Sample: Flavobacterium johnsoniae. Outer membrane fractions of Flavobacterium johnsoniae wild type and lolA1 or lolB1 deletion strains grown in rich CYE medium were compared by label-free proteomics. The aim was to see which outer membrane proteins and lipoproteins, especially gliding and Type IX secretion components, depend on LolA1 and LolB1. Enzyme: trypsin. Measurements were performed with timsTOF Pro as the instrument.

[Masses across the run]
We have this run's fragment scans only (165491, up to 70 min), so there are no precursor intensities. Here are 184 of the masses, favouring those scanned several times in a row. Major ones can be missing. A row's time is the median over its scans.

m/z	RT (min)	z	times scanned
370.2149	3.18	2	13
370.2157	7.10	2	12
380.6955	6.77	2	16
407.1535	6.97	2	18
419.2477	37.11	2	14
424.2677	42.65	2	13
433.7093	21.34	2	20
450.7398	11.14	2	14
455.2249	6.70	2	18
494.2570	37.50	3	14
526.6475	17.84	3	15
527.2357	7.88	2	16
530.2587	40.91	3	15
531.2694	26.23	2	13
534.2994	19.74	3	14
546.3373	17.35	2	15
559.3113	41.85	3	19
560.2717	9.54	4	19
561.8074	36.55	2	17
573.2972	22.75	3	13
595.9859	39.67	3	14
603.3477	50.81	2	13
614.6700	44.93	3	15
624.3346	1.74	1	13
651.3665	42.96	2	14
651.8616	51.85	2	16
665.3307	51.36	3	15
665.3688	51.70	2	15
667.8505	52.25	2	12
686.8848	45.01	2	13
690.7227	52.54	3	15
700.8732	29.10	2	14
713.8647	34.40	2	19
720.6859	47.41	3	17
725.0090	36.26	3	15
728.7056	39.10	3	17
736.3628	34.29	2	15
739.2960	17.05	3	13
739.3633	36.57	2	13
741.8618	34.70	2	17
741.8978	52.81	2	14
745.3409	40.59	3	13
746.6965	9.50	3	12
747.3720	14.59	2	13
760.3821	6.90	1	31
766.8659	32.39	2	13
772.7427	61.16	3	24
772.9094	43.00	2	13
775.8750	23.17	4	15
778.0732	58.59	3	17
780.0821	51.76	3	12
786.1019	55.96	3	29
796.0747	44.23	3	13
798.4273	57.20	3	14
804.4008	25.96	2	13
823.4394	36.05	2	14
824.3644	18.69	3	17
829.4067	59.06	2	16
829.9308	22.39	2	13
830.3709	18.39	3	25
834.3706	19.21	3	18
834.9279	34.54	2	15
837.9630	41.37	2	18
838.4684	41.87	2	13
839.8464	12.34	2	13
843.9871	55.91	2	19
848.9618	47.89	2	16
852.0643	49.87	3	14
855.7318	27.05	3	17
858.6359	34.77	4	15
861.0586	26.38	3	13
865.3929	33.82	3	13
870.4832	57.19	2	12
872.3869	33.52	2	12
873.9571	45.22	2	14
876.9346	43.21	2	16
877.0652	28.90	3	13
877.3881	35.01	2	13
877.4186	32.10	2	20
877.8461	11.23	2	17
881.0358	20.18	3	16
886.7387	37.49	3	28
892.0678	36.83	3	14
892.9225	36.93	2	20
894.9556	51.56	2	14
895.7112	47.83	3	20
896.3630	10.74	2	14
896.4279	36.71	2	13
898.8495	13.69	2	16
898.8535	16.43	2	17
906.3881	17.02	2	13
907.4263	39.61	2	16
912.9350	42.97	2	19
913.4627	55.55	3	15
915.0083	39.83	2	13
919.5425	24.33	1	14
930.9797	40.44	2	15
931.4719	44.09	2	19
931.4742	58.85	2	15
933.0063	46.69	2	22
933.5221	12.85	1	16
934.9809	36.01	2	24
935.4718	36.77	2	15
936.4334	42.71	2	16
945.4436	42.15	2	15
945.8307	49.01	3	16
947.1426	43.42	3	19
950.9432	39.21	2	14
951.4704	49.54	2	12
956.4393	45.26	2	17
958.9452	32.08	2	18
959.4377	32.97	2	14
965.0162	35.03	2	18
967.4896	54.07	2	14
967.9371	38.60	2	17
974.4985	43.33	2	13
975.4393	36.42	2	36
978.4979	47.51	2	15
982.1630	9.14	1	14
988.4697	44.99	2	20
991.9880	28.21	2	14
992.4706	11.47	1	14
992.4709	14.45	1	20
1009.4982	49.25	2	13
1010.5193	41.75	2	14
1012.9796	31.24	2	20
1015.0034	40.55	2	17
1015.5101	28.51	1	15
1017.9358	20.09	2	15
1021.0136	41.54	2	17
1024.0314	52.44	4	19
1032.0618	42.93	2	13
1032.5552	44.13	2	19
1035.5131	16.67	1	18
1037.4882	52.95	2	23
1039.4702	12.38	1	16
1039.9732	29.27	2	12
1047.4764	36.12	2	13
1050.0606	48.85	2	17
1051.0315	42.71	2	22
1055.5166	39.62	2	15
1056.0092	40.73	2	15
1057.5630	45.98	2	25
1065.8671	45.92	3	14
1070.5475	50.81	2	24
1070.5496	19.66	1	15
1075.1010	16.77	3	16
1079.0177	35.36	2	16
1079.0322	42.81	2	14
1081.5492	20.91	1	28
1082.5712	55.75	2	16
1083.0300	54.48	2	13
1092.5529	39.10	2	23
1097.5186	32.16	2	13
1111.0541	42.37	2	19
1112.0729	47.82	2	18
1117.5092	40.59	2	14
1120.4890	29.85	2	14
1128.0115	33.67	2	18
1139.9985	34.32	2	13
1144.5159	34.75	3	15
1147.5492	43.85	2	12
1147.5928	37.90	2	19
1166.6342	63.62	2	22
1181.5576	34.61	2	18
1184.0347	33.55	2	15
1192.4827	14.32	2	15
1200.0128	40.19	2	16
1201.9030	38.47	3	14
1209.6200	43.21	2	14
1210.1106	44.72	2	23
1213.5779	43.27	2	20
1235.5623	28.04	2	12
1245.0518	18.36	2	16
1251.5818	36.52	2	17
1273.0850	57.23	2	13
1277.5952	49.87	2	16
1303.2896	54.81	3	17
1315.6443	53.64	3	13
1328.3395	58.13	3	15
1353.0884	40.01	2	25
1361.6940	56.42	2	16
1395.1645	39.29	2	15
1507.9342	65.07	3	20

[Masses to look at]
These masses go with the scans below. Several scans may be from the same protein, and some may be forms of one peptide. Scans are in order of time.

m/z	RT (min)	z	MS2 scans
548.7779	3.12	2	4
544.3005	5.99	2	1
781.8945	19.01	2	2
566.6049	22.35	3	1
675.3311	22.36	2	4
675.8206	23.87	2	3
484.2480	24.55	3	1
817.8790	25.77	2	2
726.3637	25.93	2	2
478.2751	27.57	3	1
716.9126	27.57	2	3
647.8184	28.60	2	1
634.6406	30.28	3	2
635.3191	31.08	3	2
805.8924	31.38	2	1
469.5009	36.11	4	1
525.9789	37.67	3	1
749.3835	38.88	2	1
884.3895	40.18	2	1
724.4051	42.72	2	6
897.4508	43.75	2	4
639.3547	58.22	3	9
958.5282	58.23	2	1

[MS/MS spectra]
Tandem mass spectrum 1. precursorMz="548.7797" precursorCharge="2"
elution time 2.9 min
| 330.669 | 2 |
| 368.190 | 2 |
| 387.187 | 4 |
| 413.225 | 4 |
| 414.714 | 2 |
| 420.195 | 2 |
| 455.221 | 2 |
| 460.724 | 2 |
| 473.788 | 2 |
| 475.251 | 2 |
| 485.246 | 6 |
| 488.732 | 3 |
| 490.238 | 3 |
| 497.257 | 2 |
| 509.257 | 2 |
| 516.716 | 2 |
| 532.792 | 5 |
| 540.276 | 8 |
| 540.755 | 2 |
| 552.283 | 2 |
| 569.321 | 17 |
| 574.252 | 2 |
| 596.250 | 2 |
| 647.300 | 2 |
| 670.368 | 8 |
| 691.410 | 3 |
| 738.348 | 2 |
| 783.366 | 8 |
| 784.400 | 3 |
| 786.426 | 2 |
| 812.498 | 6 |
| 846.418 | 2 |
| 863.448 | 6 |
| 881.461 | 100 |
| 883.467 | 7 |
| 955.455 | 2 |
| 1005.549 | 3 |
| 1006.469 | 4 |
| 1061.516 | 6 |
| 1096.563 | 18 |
Proposed sequence: TNPNTGVTHR
Posterior probability: 0.99
Peak labels: 413.225 = y3 | 569.321 = y5 | 670.368 = y6 | 784.400 = y7 | 881.461 = y8 | 552.283 = y5-NH3 | 863.448 = y8-H2O

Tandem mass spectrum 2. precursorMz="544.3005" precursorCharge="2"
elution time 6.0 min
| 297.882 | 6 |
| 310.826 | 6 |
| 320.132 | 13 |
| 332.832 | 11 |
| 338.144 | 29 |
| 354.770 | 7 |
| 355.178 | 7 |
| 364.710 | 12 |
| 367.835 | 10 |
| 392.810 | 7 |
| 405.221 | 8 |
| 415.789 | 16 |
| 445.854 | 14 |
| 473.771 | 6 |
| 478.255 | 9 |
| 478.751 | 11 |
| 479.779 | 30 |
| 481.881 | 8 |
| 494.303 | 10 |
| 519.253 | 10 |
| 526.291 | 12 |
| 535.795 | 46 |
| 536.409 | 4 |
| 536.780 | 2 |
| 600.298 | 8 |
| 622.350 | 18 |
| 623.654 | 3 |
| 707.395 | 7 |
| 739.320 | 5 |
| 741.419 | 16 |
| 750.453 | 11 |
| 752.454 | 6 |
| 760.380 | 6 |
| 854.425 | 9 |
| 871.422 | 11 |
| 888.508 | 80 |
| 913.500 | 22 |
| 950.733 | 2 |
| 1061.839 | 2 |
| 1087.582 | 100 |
Proposed sequence: EAHKAGLYAK
Posterior probability: 0.98
Peak labels: 494.303 = y4 | 622.350 = y6 | 750.453 = y7 | 479.779 = y9++ | 338.144 = b3 | 707.395 = b7 | 320.132 = b3-H2O | 535.795 = prec-NH3++

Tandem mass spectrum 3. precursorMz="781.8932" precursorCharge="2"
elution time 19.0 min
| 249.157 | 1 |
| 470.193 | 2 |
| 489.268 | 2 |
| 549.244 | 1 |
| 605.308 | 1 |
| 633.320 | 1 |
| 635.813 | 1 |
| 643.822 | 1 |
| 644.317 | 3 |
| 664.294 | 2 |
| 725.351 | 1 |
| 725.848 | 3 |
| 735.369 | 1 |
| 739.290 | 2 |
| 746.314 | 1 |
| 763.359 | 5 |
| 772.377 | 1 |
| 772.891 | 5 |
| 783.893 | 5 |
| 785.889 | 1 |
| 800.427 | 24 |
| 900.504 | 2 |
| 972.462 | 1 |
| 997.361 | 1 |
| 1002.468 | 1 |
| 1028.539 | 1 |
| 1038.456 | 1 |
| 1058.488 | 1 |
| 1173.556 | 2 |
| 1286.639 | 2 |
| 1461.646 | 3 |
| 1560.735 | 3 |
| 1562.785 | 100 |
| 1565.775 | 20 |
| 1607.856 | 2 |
Proposed sequence: LYNGSEVPVDEKGR
Posterior probability: 0.90
Peak labels: 800.427 = y7 | 1028.539 = y9 | 1286.639 = y12 | 643.822 = y12++ | 725.351 = y13++ | 664.294 = b6 | 763.359 = b7 | 249.157 = a2 | 735.369 = a7 | 772.891 = prec-H2O++ | 1562.785 = prec

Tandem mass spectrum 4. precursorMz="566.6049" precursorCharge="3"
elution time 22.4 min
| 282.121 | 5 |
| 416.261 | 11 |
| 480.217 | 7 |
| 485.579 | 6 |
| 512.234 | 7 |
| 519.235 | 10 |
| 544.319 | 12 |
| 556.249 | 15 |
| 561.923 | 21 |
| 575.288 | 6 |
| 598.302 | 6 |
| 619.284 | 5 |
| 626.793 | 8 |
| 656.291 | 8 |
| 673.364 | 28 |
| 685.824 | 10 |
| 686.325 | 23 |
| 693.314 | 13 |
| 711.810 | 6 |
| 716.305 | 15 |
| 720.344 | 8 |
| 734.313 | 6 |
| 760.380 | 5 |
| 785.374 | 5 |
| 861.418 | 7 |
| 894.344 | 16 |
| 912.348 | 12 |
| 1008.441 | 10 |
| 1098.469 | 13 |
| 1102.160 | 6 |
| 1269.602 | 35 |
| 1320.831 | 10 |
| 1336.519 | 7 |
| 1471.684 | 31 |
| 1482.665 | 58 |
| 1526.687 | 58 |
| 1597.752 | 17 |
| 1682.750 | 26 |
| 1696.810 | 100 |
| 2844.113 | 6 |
Proposed sequence: EEGIHEGC(+57.02)IEQIQR
Posterior probability: 0.90
Peak labels: 416.261 = y3 | 544.319 = y4 | 673.364 = y5 | 1269.602 = y10 | 720.344 = y12++ | 912.348 = b8 | 626.793 = y10-NH3++ | 734.313 = b7-H2O | 894.344 = b8-H2O

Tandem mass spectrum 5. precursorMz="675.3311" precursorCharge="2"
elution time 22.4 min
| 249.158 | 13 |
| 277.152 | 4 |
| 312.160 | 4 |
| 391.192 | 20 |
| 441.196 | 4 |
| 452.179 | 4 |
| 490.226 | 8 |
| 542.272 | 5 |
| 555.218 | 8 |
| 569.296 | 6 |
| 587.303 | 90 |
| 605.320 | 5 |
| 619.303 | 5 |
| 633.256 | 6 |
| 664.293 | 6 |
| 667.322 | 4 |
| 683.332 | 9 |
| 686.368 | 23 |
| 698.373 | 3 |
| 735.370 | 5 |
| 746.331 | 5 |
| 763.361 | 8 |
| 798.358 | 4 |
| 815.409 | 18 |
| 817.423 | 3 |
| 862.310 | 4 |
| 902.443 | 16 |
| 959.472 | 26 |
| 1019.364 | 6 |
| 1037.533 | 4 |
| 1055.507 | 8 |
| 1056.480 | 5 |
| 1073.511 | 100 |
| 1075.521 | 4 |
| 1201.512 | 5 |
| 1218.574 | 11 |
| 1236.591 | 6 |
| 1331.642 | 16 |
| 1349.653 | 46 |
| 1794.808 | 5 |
Relative to scan 3, the neutral mass is about 213.12 Da lighter. Shared peaks include scan 3's b6 and b7. Shifted by that mass: that scan's y7 to 587.303 (y5 here), y9 to 815.409 (y7 here), y12 to 1073.511 (y10 here).
Proposed sequence: LYNGSEVPVDEK
Posterior probability: 0.98
Peak labels: 587.303 = y5 | 686.368 = y6 | 815.409 = y7 | 902.443 = y8 | 1073.511 = y10 | 1236.591 = y11 | 277.152 = b2 | 391.192 = b3 | 664.293 = b6 | 763.361 = b7 | 959.472 = b9 | 569.296 = y5-H2O | 1055.507 = y10-H2O | 1218.574 = y11-H2O | 746.331 = b7-NH3 | 1056.480 = b10-H2O | 249.158 = a2 | 1349.653 = prec | 441.196 = PVDE internal

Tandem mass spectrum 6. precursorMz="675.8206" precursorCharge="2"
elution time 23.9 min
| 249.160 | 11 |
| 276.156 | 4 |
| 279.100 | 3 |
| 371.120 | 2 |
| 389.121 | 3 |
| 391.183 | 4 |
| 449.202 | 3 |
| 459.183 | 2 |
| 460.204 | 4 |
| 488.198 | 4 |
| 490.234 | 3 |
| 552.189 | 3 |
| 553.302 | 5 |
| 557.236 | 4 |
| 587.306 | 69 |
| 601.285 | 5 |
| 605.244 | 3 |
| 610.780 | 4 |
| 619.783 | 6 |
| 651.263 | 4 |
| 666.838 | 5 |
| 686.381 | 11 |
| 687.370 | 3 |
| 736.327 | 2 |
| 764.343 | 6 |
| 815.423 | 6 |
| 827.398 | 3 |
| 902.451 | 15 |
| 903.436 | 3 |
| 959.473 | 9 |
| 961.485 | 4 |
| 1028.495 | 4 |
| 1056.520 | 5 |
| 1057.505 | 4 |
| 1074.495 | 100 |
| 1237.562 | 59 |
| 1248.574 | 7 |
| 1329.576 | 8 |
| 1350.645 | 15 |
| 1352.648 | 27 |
Against scan 5, this peptide measures about 0.98 Da heavier. Recurring here: scan 5's y5, y6, y7 and y8. Shifted by that mass: scan 5's b7 to 764.343, y10 to 1074.495, y11 to 1237.562.
Proposed sequence: LYN(+0.98)GSEVPVDEK
Posterior probability: 0.99
Peak labels: 276.156 = y2 | 391.183 = y3 | 587.306 = y5 | 686.381 = y6 | 815.423 = y7 | 902.451 = y8 | 959.473 = y9 | 1074.495 = y10 | 1237.562 = y11 | 449.202 = b4 | 764.343 = b7 | 610.780 = y11-NH3++ | 249.160 = a2 | 1350.645 = prec | 279.100 = YN(+0.98) internal

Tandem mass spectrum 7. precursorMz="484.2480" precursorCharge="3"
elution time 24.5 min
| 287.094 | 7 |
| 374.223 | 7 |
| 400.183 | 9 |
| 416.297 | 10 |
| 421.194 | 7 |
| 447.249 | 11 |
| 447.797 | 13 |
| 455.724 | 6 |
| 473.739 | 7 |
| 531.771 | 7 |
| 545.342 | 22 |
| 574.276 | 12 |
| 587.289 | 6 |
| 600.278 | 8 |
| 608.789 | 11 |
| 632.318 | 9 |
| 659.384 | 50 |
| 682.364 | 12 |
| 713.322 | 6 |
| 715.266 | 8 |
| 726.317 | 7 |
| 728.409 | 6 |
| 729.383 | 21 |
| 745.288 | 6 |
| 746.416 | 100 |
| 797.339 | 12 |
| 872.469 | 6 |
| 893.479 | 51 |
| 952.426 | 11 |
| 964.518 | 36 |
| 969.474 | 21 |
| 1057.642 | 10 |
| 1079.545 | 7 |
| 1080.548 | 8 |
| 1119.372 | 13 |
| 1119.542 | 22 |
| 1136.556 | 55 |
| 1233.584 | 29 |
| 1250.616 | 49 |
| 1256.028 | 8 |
Proposed sequence: SINGDAFSNEIKR
Posterior probability: 0.99
Peak labels: 416.297 = y3 | 545.342 = y4 | 659.384 = y5 | 746.416 = y6 | 893.479 = y7 | 447.249 = y7++ | 964.518 = y8 | 1079.545 = y9 | 1136.556 = y10 | 1250.616 = y11 | 682.364 = y12++ | 728.409 = y6-H2O | 729.383 = y6-NH3 | 531.771 = y9-NH3++ | 1119.542 = y10-NH3 | 1233.584 = y11-NH3 | 400.183 = INGD internal | 1080.548 = y9 13C

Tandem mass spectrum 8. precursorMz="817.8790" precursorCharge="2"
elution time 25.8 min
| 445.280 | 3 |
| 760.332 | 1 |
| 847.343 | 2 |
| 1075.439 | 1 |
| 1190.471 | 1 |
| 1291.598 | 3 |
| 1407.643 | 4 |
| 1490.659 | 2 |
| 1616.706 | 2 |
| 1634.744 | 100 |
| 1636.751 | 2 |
Proposed sequence: IDDWEMREDVQAK
Posterior probability: 0.90
Peak labels: 445.280 = y4 | 1291.598 = y10 | 1075.439 = b8 | 1190.471 = b9 | 1634.744 = prec

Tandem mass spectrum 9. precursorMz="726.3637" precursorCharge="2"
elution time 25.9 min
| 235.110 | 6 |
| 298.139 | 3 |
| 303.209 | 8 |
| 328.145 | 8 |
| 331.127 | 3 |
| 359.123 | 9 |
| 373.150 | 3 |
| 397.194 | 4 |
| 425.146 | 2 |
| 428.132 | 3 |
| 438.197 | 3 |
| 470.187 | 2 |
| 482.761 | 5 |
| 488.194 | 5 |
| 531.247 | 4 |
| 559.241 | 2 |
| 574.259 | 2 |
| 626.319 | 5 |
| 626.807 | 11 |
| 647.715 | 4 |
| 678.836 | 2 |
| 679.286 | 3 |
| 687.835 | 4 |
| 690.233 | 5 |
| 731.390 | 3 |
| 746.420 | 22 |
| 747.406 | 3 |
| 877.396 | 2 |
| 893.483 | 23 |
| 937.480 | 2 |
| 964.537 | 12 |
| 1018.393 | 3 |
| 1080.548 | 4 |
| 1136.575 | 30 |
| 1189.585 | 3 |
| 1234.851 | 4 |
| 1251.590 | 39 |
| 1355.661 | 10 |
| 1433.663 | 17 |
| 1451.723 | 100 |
Against scan 7, the neutral mass is about 0.99 Da heavier. Shared peaks include scan 7's y6, y7, y8 and y10. Shifted by that mass: that scan's y11 to 1251.590.
Proposed sequence: SIN(+0.98)GDAFSNEIKR
Posterior probability: 0.99
Peak labels: 303.209 = y2 | 746.420 = y6 | 893.483 = y7 | 964.537 = y8 | 482.761 = y8++ | 1136.575 = y10 | 1251.590 = y11 | 488.194 = b5 | 559.241 = b6 | 298.139 = b3-H2O | 470.187 = b5-H2O | 1018.393 = b10-H2O | 331.127 = SNE internal

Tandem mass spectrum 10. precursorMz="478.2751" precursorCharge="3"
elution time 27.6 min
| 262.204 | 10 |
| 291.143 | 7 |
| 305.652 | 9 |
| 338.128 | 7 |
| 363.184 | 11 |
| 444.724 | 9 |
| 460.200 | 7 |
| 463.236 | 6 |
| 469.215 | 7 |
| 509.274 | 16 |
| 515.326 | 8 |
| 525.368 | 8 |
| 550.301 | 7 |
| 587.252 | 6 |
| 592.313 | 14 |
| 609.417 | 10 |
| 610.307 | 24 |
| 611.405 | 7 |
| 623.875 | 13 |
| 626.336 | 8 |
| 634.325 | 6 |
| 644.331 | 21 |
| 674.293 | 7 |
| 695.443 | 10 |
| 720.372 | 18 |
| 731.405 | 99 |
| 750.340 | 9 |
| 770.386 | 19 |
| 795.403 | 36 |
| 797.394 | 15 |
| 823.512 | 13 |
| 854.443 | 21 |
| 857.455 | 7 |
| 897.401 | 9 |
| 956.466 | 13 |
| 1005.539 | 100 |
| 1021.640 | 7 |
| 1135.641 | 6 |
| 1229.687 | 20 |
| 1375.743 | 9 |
Proposed sequence: SVLKPIGQTFTNK
Posterior probability: 0.90
Peak labels: 509.274 = y4 | 795.403 = y7 | 1005.539 = y9 | 695.443 = b7 | 823.512 = b8 | 592.313 = y5-H2O | 720.372 = y6-H2O | 1229.687 = y11-NH3

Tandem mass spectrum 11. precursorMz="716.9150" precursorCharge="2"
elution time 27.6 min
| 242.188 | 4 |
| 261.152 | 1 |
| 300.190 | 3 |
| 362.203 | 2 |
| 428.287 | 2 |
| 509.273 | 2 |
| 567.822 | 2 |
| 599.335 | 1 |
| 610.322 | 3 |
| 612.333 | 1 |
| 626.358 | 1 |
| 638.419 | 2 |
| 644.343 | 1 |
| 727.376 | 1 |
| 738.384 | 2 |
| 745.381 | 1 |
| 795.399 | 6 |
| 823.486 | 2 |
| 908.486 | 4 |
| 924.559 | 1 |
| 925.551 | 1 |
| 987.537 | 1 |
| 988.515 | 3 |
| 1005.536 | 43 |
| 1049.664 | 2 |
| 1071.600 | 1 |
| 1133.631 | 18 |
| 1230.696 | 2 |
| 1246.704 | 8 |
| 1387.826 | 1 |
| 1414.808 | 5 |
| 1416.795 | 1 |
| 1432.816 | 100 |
Same neutral mass as scan 10, in a different charge state and at about the same time. Recurring here: scan 10's y4, y7 and y9.
Proposed sequence: SVLKPIGQTFTNK
Posterior probability: 0.99
Peak labels: 261.152 = y2 | 362.203 = y3 | 509.273 = y4 | 610.322 = y5 | 738.384 = y6 | 795.399 = y7 | 908.486 = y8 | 1005.536 = y9 | 1133.631 = y10 | 1246.704 = y11 | 300.190 = b3 | 428.287 = b4 | 638.419 = b6 | 924.559 = b9 | 1071.600 = b10 | 987.537 = y9-H2O | 988.515 = y9-NH3 | 1432.816 = prec | 242.188 = LK internal | 644.343 = PIGQTF internal

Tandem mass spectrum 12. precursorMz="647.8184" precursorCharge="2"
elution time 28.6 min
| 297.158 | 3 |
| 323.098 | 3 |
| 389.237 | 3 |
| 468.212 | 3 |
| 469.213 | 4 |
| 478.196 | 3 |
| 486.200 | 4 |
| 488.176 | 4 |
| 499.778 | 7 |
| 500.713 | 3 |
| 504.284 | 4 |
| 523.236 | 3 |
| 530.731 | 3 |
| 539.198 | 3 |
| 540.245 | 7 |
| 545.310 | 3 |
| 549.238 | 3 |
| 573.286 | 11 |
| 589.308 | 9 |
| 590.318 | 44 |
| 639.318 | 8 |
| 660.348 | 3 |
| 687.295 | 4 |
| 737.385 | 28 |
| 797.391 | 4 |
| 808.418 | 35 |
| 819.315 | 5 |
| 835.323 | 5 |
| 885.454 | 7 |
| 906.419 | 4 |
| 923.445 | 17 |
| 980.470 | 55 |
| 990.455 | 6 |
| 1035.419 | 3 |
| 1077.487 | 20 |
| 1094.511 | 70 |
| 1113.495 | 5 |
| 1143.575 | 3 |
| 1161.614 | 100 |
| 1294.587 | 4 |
Relative to scan 7, this peptide measures about 156.10 Da lighter. Shifted by that mass: that scan's y4 to 389.237 (y3 here), y6 to 590.318 (y5 here), y7 to 737.385 (y6 here), y8 to 808.418 (y7 here), y9 to 923.445 (y8 here).
Proposed sequence: SINGDAFSNEIK
Posterior probability: 0.99
Peak labels: 389.237 = y3 | 590.318 = y5 | 737.385 = y6 | 808.418 = y7 | 923.445 = y8 | 980.470 = y9 | 1094.511 = y10 | 1035.419 = b10 | 573.286 = y5-NH3 | 906.419 = y8-NH3 | 1077.487 = y10-NH3 | 297.158 = b3-H2O | 469.213 = b5-H2O | 540.245 = b6-H2O | 478.196 = FSNE internal

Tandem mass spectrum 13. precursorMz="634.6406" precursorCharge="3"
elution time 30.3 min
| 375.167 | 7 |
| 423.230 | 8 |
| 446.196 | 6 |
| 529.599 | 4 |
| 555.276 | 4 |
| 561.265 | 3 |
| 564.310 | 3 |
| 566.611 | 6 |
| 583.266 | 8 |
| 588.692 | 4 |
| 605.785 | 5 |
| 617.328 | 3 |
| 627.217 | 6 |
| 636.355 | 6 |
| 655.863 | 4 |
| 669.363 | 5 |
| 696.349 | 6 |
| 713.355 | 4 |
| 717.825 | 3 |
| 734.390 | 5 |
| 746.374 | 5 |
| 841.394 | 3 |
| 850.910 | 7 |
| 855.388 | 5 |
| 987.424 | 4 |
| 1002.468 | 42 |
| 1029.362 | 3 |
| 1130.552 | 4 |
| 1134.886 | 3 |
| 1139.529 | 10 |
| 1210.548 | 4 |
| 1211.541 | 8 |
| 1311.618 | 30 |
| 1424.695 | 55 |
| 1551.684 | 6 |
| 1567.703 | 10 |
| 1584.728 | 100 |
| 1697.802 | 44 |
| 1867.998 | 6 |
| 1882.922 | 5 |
Proposed sequence: GFIC(+57.02)LTAHPAGC(+57.02)EQNVK
Posterior probability: 0.99
Peak labels: 617.328 = y5 | 1002.468 = y9 | 1139.529 = y10 | 605.785 = y11++ | 1311.618 = y12 | 1424.695 = y13 | 1584.728 = y14 | 1697.802 = y15 | 566.611 = y15+++ | 561.265 = y10-H2O++ | 1567.703 = y14-NH3 | 375.167 = C(+57.02)LT internal

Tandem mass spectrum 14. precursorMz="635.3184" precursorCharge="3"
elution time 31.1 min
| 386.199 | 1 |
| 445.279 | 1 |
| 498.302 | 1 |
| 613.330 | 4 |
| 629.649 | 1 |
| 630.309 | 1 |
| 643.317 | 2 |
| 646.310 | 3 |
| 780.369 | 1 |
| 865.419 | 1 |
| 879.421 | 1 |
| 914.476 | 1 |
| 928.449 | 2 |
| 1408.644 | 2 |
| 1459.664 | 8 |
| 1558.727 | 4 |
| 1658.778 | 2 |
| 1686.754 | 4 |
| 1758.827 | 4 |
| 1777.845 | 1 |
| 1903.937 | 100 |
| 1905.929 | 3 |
Proposed sequence: IRIDDWEMREDVQAK
Posterior probability: 0.90
Peak labels: 445.279 = y4 | 646.310 = y10++ | 498.302 = b4 | 613.330 = b5 | 928.449 = b7 | 1459.664 = b11 | 1558.727 = b12 | 879.421 = b14++ | 629.649 = prec-NH3+++ | 1903.937 = prec

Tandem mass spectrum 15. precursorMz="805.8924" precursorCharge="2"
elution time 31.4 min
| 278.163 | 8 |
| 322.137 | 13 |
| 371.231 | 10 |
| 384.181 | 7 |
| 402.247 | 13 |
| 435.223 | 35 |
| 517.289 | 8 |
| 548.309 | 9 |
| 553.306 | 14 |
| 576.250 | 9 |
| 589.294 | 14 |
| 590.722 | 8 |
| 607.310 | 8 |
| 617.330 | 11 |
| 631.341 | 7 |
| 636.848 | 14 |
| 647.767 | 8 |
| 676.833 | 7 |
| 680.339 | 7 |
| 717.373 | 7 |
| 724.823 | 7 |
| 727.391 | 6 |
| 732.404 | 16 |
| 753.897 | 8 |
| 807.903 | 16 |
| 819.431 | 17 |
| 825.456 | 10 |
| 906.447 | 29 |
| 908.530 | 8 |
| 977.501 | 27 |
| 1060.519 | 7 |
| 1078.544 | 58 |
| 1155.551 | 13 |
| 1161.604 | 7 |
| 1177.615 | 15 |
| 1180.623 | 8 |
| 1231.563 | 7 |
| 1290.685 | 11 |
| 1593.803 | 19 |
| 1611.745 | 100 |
Proposed sequence: unknown
A peptide near this m/z would explain some peaks: SAYLVTASSTADLANK (2+), giving 322.137 = b3 | 435.223 = b4 | 631.341 = y6 | 906.447 = y9 | 1078.544 = y11 | 1290.685 = y13

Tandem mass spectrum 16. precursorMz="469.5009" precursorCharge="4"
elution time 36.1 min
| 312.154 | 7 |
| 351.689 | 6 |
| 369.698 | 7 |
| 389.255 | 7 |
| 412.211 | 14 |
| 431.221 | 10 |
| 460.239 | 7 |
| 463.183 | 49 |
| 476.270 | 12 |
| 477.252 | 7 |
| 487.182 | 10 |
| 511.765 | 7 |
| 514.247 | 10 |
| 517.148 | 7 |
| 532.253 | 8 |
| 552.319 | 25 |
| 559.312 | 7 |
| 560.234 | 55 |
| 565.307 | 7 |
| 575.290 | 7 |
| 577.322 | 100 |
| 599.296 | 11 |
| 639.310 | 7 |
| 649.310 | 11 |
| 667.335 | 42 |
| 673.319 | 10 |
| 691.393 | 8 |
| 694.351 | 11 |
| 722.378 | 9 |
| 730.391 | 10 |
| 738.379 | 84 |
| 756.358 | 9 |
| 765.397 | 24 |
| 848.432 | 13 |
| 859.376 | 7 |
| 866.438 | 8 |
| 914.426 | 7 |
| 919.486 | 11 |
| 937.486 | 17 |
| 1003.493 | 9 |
Proposed sequence: AKDHLEATAFTITDTLK
Posterior probability: 0.90
Peak labels: 476.270 = y4 | 577.322 = y5 | 565.307 = b5 | 694.351 = b6 | 765.397 = b7 | 866.438 = b8 | 937.486 = b9 | 559.312 = y5-H2O | 848.432 = b8-H2O | 460.239 = b9-H2O++

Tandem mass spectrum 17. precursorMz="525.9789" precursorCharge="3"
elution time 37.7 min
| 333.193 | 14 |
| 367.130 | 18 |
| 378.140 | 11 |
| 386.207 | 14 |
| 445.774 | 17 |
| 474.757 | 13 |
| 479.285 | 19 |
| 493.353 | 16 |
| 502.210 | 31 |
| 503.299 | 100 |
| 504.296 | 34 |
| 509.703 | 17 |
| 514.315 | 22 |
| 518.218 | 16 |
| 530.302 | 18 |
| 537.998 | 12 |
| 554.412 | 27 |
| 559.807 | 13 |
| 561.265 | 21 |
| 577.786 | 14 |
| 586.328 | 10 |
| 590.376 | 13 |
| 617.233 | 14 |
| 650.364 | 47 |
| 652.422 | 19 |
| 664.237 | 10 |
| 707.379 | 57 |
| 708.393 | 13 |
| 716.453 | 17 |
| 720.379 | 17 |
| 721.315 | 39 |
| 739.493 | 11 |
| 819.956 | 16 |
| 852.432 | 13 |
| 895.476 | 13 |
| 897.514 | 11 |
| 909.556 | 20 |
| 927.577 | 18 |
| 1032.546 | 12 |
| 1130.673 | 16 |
Proposed sequence: KVLVIGASTGFGLASR
Posterior probability: 0.90
Peak labels: 333.193 = y3 | 503.299 = y5 | 650.364 = y6 | 895.476 = y9 | 1130.673 = b12 | 474.757 = y10-H2O++ | 559.807 = y12-H2O++ | 909.556 = b10-NH3

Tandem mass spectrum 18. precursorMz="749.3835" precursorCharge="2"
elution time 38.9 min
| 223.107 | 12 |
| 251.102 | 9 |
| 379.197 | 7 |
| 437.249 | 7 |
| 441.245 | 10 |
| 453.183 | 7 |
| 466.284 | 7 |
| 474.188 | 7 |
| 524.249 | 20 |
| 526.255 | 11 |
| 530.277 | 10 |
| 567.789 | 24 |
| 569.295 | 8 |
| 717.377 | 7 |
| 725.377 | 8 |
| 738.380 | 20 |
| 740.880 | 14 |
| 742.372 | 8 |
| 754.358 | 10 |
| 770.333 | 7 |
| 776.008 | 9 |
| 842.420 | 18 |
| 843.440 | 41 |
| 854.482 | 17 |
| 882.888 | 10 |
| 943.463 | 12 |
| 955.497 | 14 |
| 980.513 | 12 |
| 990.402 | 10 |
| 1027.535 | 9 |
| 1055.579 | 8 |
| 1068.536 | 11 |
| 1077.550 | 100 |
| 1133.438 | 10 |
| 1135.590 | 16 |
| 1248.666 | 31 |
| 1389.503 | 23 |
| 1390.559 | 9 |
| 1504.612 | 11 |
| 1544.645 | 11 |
Proposed sequence: SYIGPELTEAVYR
Posterior probability: 0.99
Peak labels: 437.249 = y3 | 738.380 = y6 | 980.513 = y8 | 1077.550 = y9 | 567.789 = y10++ | 251.102 = b2 | 530.277 = y9-H2O++ | 742.372 = b7-H2O | 843.440 = b8-H2O | 223.107 = a2 | 740.880 = prec-NH3++

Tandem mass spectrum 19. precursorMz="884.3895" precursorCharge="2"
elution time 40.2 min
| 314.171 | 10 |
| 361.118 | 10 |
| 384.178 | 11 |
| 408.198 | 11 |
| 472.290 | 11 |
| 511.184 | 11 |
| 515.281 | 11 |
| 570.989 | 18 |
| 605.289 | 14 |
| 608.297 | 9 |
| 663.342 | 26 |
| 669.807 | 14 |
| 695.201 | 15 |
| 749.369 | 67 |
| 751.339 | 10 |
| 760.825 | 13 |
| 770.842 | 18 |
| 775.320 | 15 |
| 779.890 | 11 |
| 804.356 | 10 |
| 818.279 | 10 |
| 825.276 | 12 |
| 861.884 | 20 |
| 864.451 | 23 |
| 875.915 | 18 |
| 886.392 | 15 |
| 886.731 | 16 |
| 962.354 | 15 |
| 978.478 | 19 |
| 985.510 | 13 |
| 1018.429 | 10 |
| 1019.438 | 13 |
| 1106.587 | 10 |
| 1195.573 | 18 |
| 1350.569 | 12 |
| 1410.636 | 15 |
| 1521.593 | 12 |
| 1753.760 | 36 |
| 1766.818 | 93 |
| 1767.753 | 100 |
Proposed sequence: unidentified

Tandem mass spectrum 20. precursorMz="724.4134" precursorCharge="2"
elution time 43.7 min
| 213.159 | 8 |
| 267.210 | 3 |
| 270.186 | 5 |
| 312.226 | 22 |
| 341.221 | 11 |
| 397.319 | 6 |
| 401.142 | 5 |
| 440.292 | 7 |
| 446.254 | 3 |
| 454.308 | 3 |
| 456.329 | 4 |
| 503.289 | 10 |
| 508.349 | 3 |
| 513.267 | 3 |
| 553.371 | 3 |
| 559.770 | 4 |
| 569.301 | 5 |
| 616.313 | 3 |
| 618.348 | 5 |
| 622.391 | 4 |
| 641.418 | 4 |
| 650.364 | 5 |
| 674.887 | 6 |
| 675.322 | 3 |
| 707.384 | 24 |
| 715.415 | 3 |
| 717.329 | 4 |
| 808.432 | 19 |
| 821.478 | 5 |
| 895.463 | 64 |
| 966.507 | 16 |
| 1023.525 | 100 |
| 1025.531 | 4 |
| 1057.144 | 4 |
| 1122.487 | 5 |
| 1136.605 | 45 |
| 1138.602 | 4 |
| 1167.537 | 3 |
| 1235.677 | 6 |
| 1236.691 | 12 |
Compared with scan 17, the neutral mass is about 128.10 Da lighter. Recurring here: scan 17's y5, y6 and y9.
Proposed sequence: VLVIGASTGFGLASR
Posterior probability: 0.99
Peak labels: 503.289 = y5 | 650.364 = y6 | 707.384 = y7 | 808.432 = y8 | 895.463 = y9 | 966.507 = y10 | 1023.525 = y11 | 1136.605 = y12 | 1235.677 = y13 | 618.348 = y13++ | 674.887 = y14++ | 213.159 = b2 | 312.226 = b3 | 553.371 = b6 | 622.391 = b7-H2O | 715.415 = prec-H2O++ | 341.221 = VIGA internal

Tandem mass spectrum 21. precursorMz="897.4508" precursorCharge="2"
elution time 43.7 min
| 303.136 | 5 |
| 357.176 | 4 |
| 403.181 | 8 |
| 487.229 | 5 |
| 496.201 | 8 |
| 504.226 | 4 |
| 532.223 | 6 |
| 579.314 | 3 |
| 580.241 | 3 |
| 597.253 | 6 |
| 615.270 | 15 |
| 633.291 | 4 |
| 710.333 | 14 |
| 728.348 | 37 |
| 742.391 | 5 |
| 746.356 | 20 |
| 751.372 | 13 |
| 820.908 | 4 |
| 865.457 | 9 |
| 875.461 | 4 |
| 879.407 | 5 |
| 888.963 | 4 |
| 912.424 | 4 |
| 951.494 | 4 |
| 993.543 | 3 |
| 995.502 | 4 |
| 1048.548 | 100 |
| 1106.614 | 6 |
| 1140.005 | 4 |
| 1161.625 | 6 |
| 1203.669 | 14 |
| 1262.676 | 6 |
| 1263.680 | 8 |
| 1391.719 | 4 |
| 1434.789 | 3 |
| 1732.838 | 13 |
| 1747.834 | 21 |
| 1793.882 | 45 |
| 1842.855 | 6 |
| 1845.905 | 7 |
Proposed sequence: EATTETLPSIGDLAGYR
Posterior probability: 0.90
Peak labels: 579.314 = y5 | 751.372 = y7 | 951.494 = y9 | 1048.548 = y10 | 1161.625 = y11 | 1262.676 = y12 | 1391.719 = y13 | 403.181 = b4 | 532.223 = b5 | 746.356 = b7 | 615.270 = b6-H2O | 728.348 = b7-H2O | 912.424 = b9-H2O | 504.226 = a5 | 1793.882 = prec | 357.176 = GDLA internal | 1263.680 = y12 13C

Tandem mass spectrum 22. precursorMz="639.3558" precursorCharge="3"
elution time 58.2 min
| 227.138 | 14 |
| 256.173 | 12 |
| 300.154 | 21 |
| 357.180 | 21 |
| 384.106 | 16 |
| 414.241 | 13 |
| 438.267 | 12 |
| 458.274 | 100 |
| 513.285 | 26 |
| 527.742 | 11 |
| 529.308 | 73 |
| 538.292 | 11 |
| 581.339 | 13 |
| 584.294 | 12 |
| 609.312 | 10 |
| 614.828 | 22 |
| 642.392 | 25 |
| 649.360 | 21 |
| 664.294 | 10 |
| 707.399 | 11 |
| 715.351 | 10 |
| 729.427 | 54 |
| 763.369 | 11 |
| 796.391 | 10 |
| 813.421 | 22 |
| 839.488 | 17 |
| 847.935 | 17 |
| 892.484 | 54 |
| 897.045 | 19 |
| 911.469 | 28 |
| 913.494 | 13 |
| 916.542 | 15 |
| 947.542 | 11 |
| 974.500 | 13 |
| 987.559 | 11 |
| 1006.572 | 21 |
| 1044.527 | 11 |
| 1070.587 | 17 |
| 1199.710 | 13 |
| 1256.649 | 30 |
Proposed sequence: ADLGQVDLVIYSLASPVR
Posterior probability: 0.99
Peak labels: 458.274 = y4 | 529.308 = y5 | 642.392 = y6 | 729.427 = y7 | 892.484 = y8 | 300.154 = b3 | 357.180 = b4 | 584.294 = b6 | 911.469 = b9 | 987.559 = y9-H2O | 1199.710 = y11-H2O | 707.399 = y13-H2O++ | 1006.572 = b10-H2O | 1256.649 = b12-H2O

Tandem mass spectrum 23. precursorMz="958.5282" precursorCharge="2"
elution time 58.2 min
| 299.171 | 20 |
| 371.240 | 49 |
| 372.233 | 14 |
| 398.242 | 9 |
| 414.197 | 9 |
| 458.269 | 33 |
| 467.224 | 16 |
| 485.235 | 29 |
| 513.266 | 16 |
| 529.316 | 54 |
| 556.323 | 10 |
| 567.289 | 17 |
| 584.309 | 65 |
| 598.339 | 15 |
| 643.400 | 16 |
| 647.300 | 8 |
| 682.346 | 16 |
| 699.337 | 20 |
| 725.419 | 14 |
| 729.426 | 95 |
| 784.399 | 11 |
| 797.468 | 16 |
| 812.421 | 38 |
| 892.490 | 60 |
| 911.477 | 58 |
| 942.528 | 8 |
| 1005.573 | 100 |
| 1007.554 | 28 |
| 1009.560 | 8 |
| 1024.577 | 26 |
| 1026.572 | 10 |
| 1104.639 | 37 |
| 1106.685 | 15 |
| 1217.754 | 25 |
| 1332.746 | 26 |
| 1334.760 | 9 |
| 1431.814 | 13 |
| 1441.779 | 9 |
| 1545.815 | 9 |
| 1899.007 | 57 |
The same neutral mass as scan 22, at another charge and at about the same time. Shared peaks include scan 22's b9, y4, y5, y7 and y8.
Proposed sequence: ADLGQVDLVIYSLASPVR
Posterior probability: 0.99
Peak labels: 371.240 = y3 | 458.269 = y4 | 529.316 = y5 | 729.426 = y7 | 892.490 = y8 | 1005.573 = y9 | 1104.639 = y10 | 1332.746 = y12 | 1431.814 = y13 | 485.235 = b5 | 584.309 = b6 | 699.337 = b7 | 812.421 = b8 | 911.477 = b9 | 1024.577 = b10 | 1545.815 = b15 | 467.224 = b5-H2O | 1007.554 = b10-NH3 | 1441.779 = b14-NH3 | 299.171 = LGQ internal | 398.242 = LGQV internal | 414.197 = DLGQ internal

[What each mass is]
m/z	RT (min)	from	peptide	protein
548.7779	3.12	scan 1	TNPNTGVTHR	fabV
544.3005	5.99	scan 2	EAHKAGLYAK	fabV
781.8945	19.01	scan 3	LYNGSEVPVDEKGR	fabV
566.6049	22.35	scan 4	EEGIHEGC(+57.02)IEQIQR	fabV
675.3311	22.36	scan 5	LYNGSEVPVDEK	fabV
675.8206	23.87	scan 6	LYN(+0.98)GSEVPVDEK	fabV
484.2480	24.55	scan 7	SINGDAFSNEIKR	fabV
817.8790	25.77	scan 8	IDDWEMREDVQAK	fabV
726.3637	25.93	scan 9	SIN(+0.98)GDAFSNEIKR	fabV
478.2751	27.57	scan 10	SVLKPIGQTFTNK	fabV
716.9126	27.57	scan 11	SVLKPIGQTFTNK	fabV
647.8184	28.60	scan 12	SINGDAFSNEIK	fabV
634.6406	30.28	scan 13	GFIC(+57.02)LTAHPAGC(+57.02)EQNVK	fabV
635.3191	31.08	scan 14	IRIDDWEMREDVQAK	fabV
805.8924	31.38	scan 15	unassigned	-
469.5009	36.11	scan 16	AKDHLEATAFTITDTLK	fabV
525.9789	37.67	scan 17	KVLVIGASTGFGLASR	fabV
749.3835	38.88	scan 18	SYIGPELTEAVYR	fabV
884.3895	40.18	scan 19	unassigned	-
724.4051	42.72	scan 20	VLVIGASTGFGLASR	fabV
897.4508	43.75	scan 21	EATTETLPSIGDLAGYR	fabV
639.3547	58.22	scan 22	ADLGQVDLVIYSLASPVR	fabV
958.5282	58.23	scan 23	ADLGQVDLVIYSLASPVR	fabV

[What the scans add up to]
- Scans 1, 2, 3, 4, 5, 6, 7, 8, 9, 10, 11, 12, 13, 14, 16, 17, 18, 20, 21, 22 and 23: 17 peptides of Enoyl-[acyl-carrier-protein] reductase [NADH] (fabV, A5FE91). These scans cover residues 9-25, 42-57, 96-118, 126-166, 223-235, 242-258, 296-309, 315-343 and 350-366 of its 396 residues.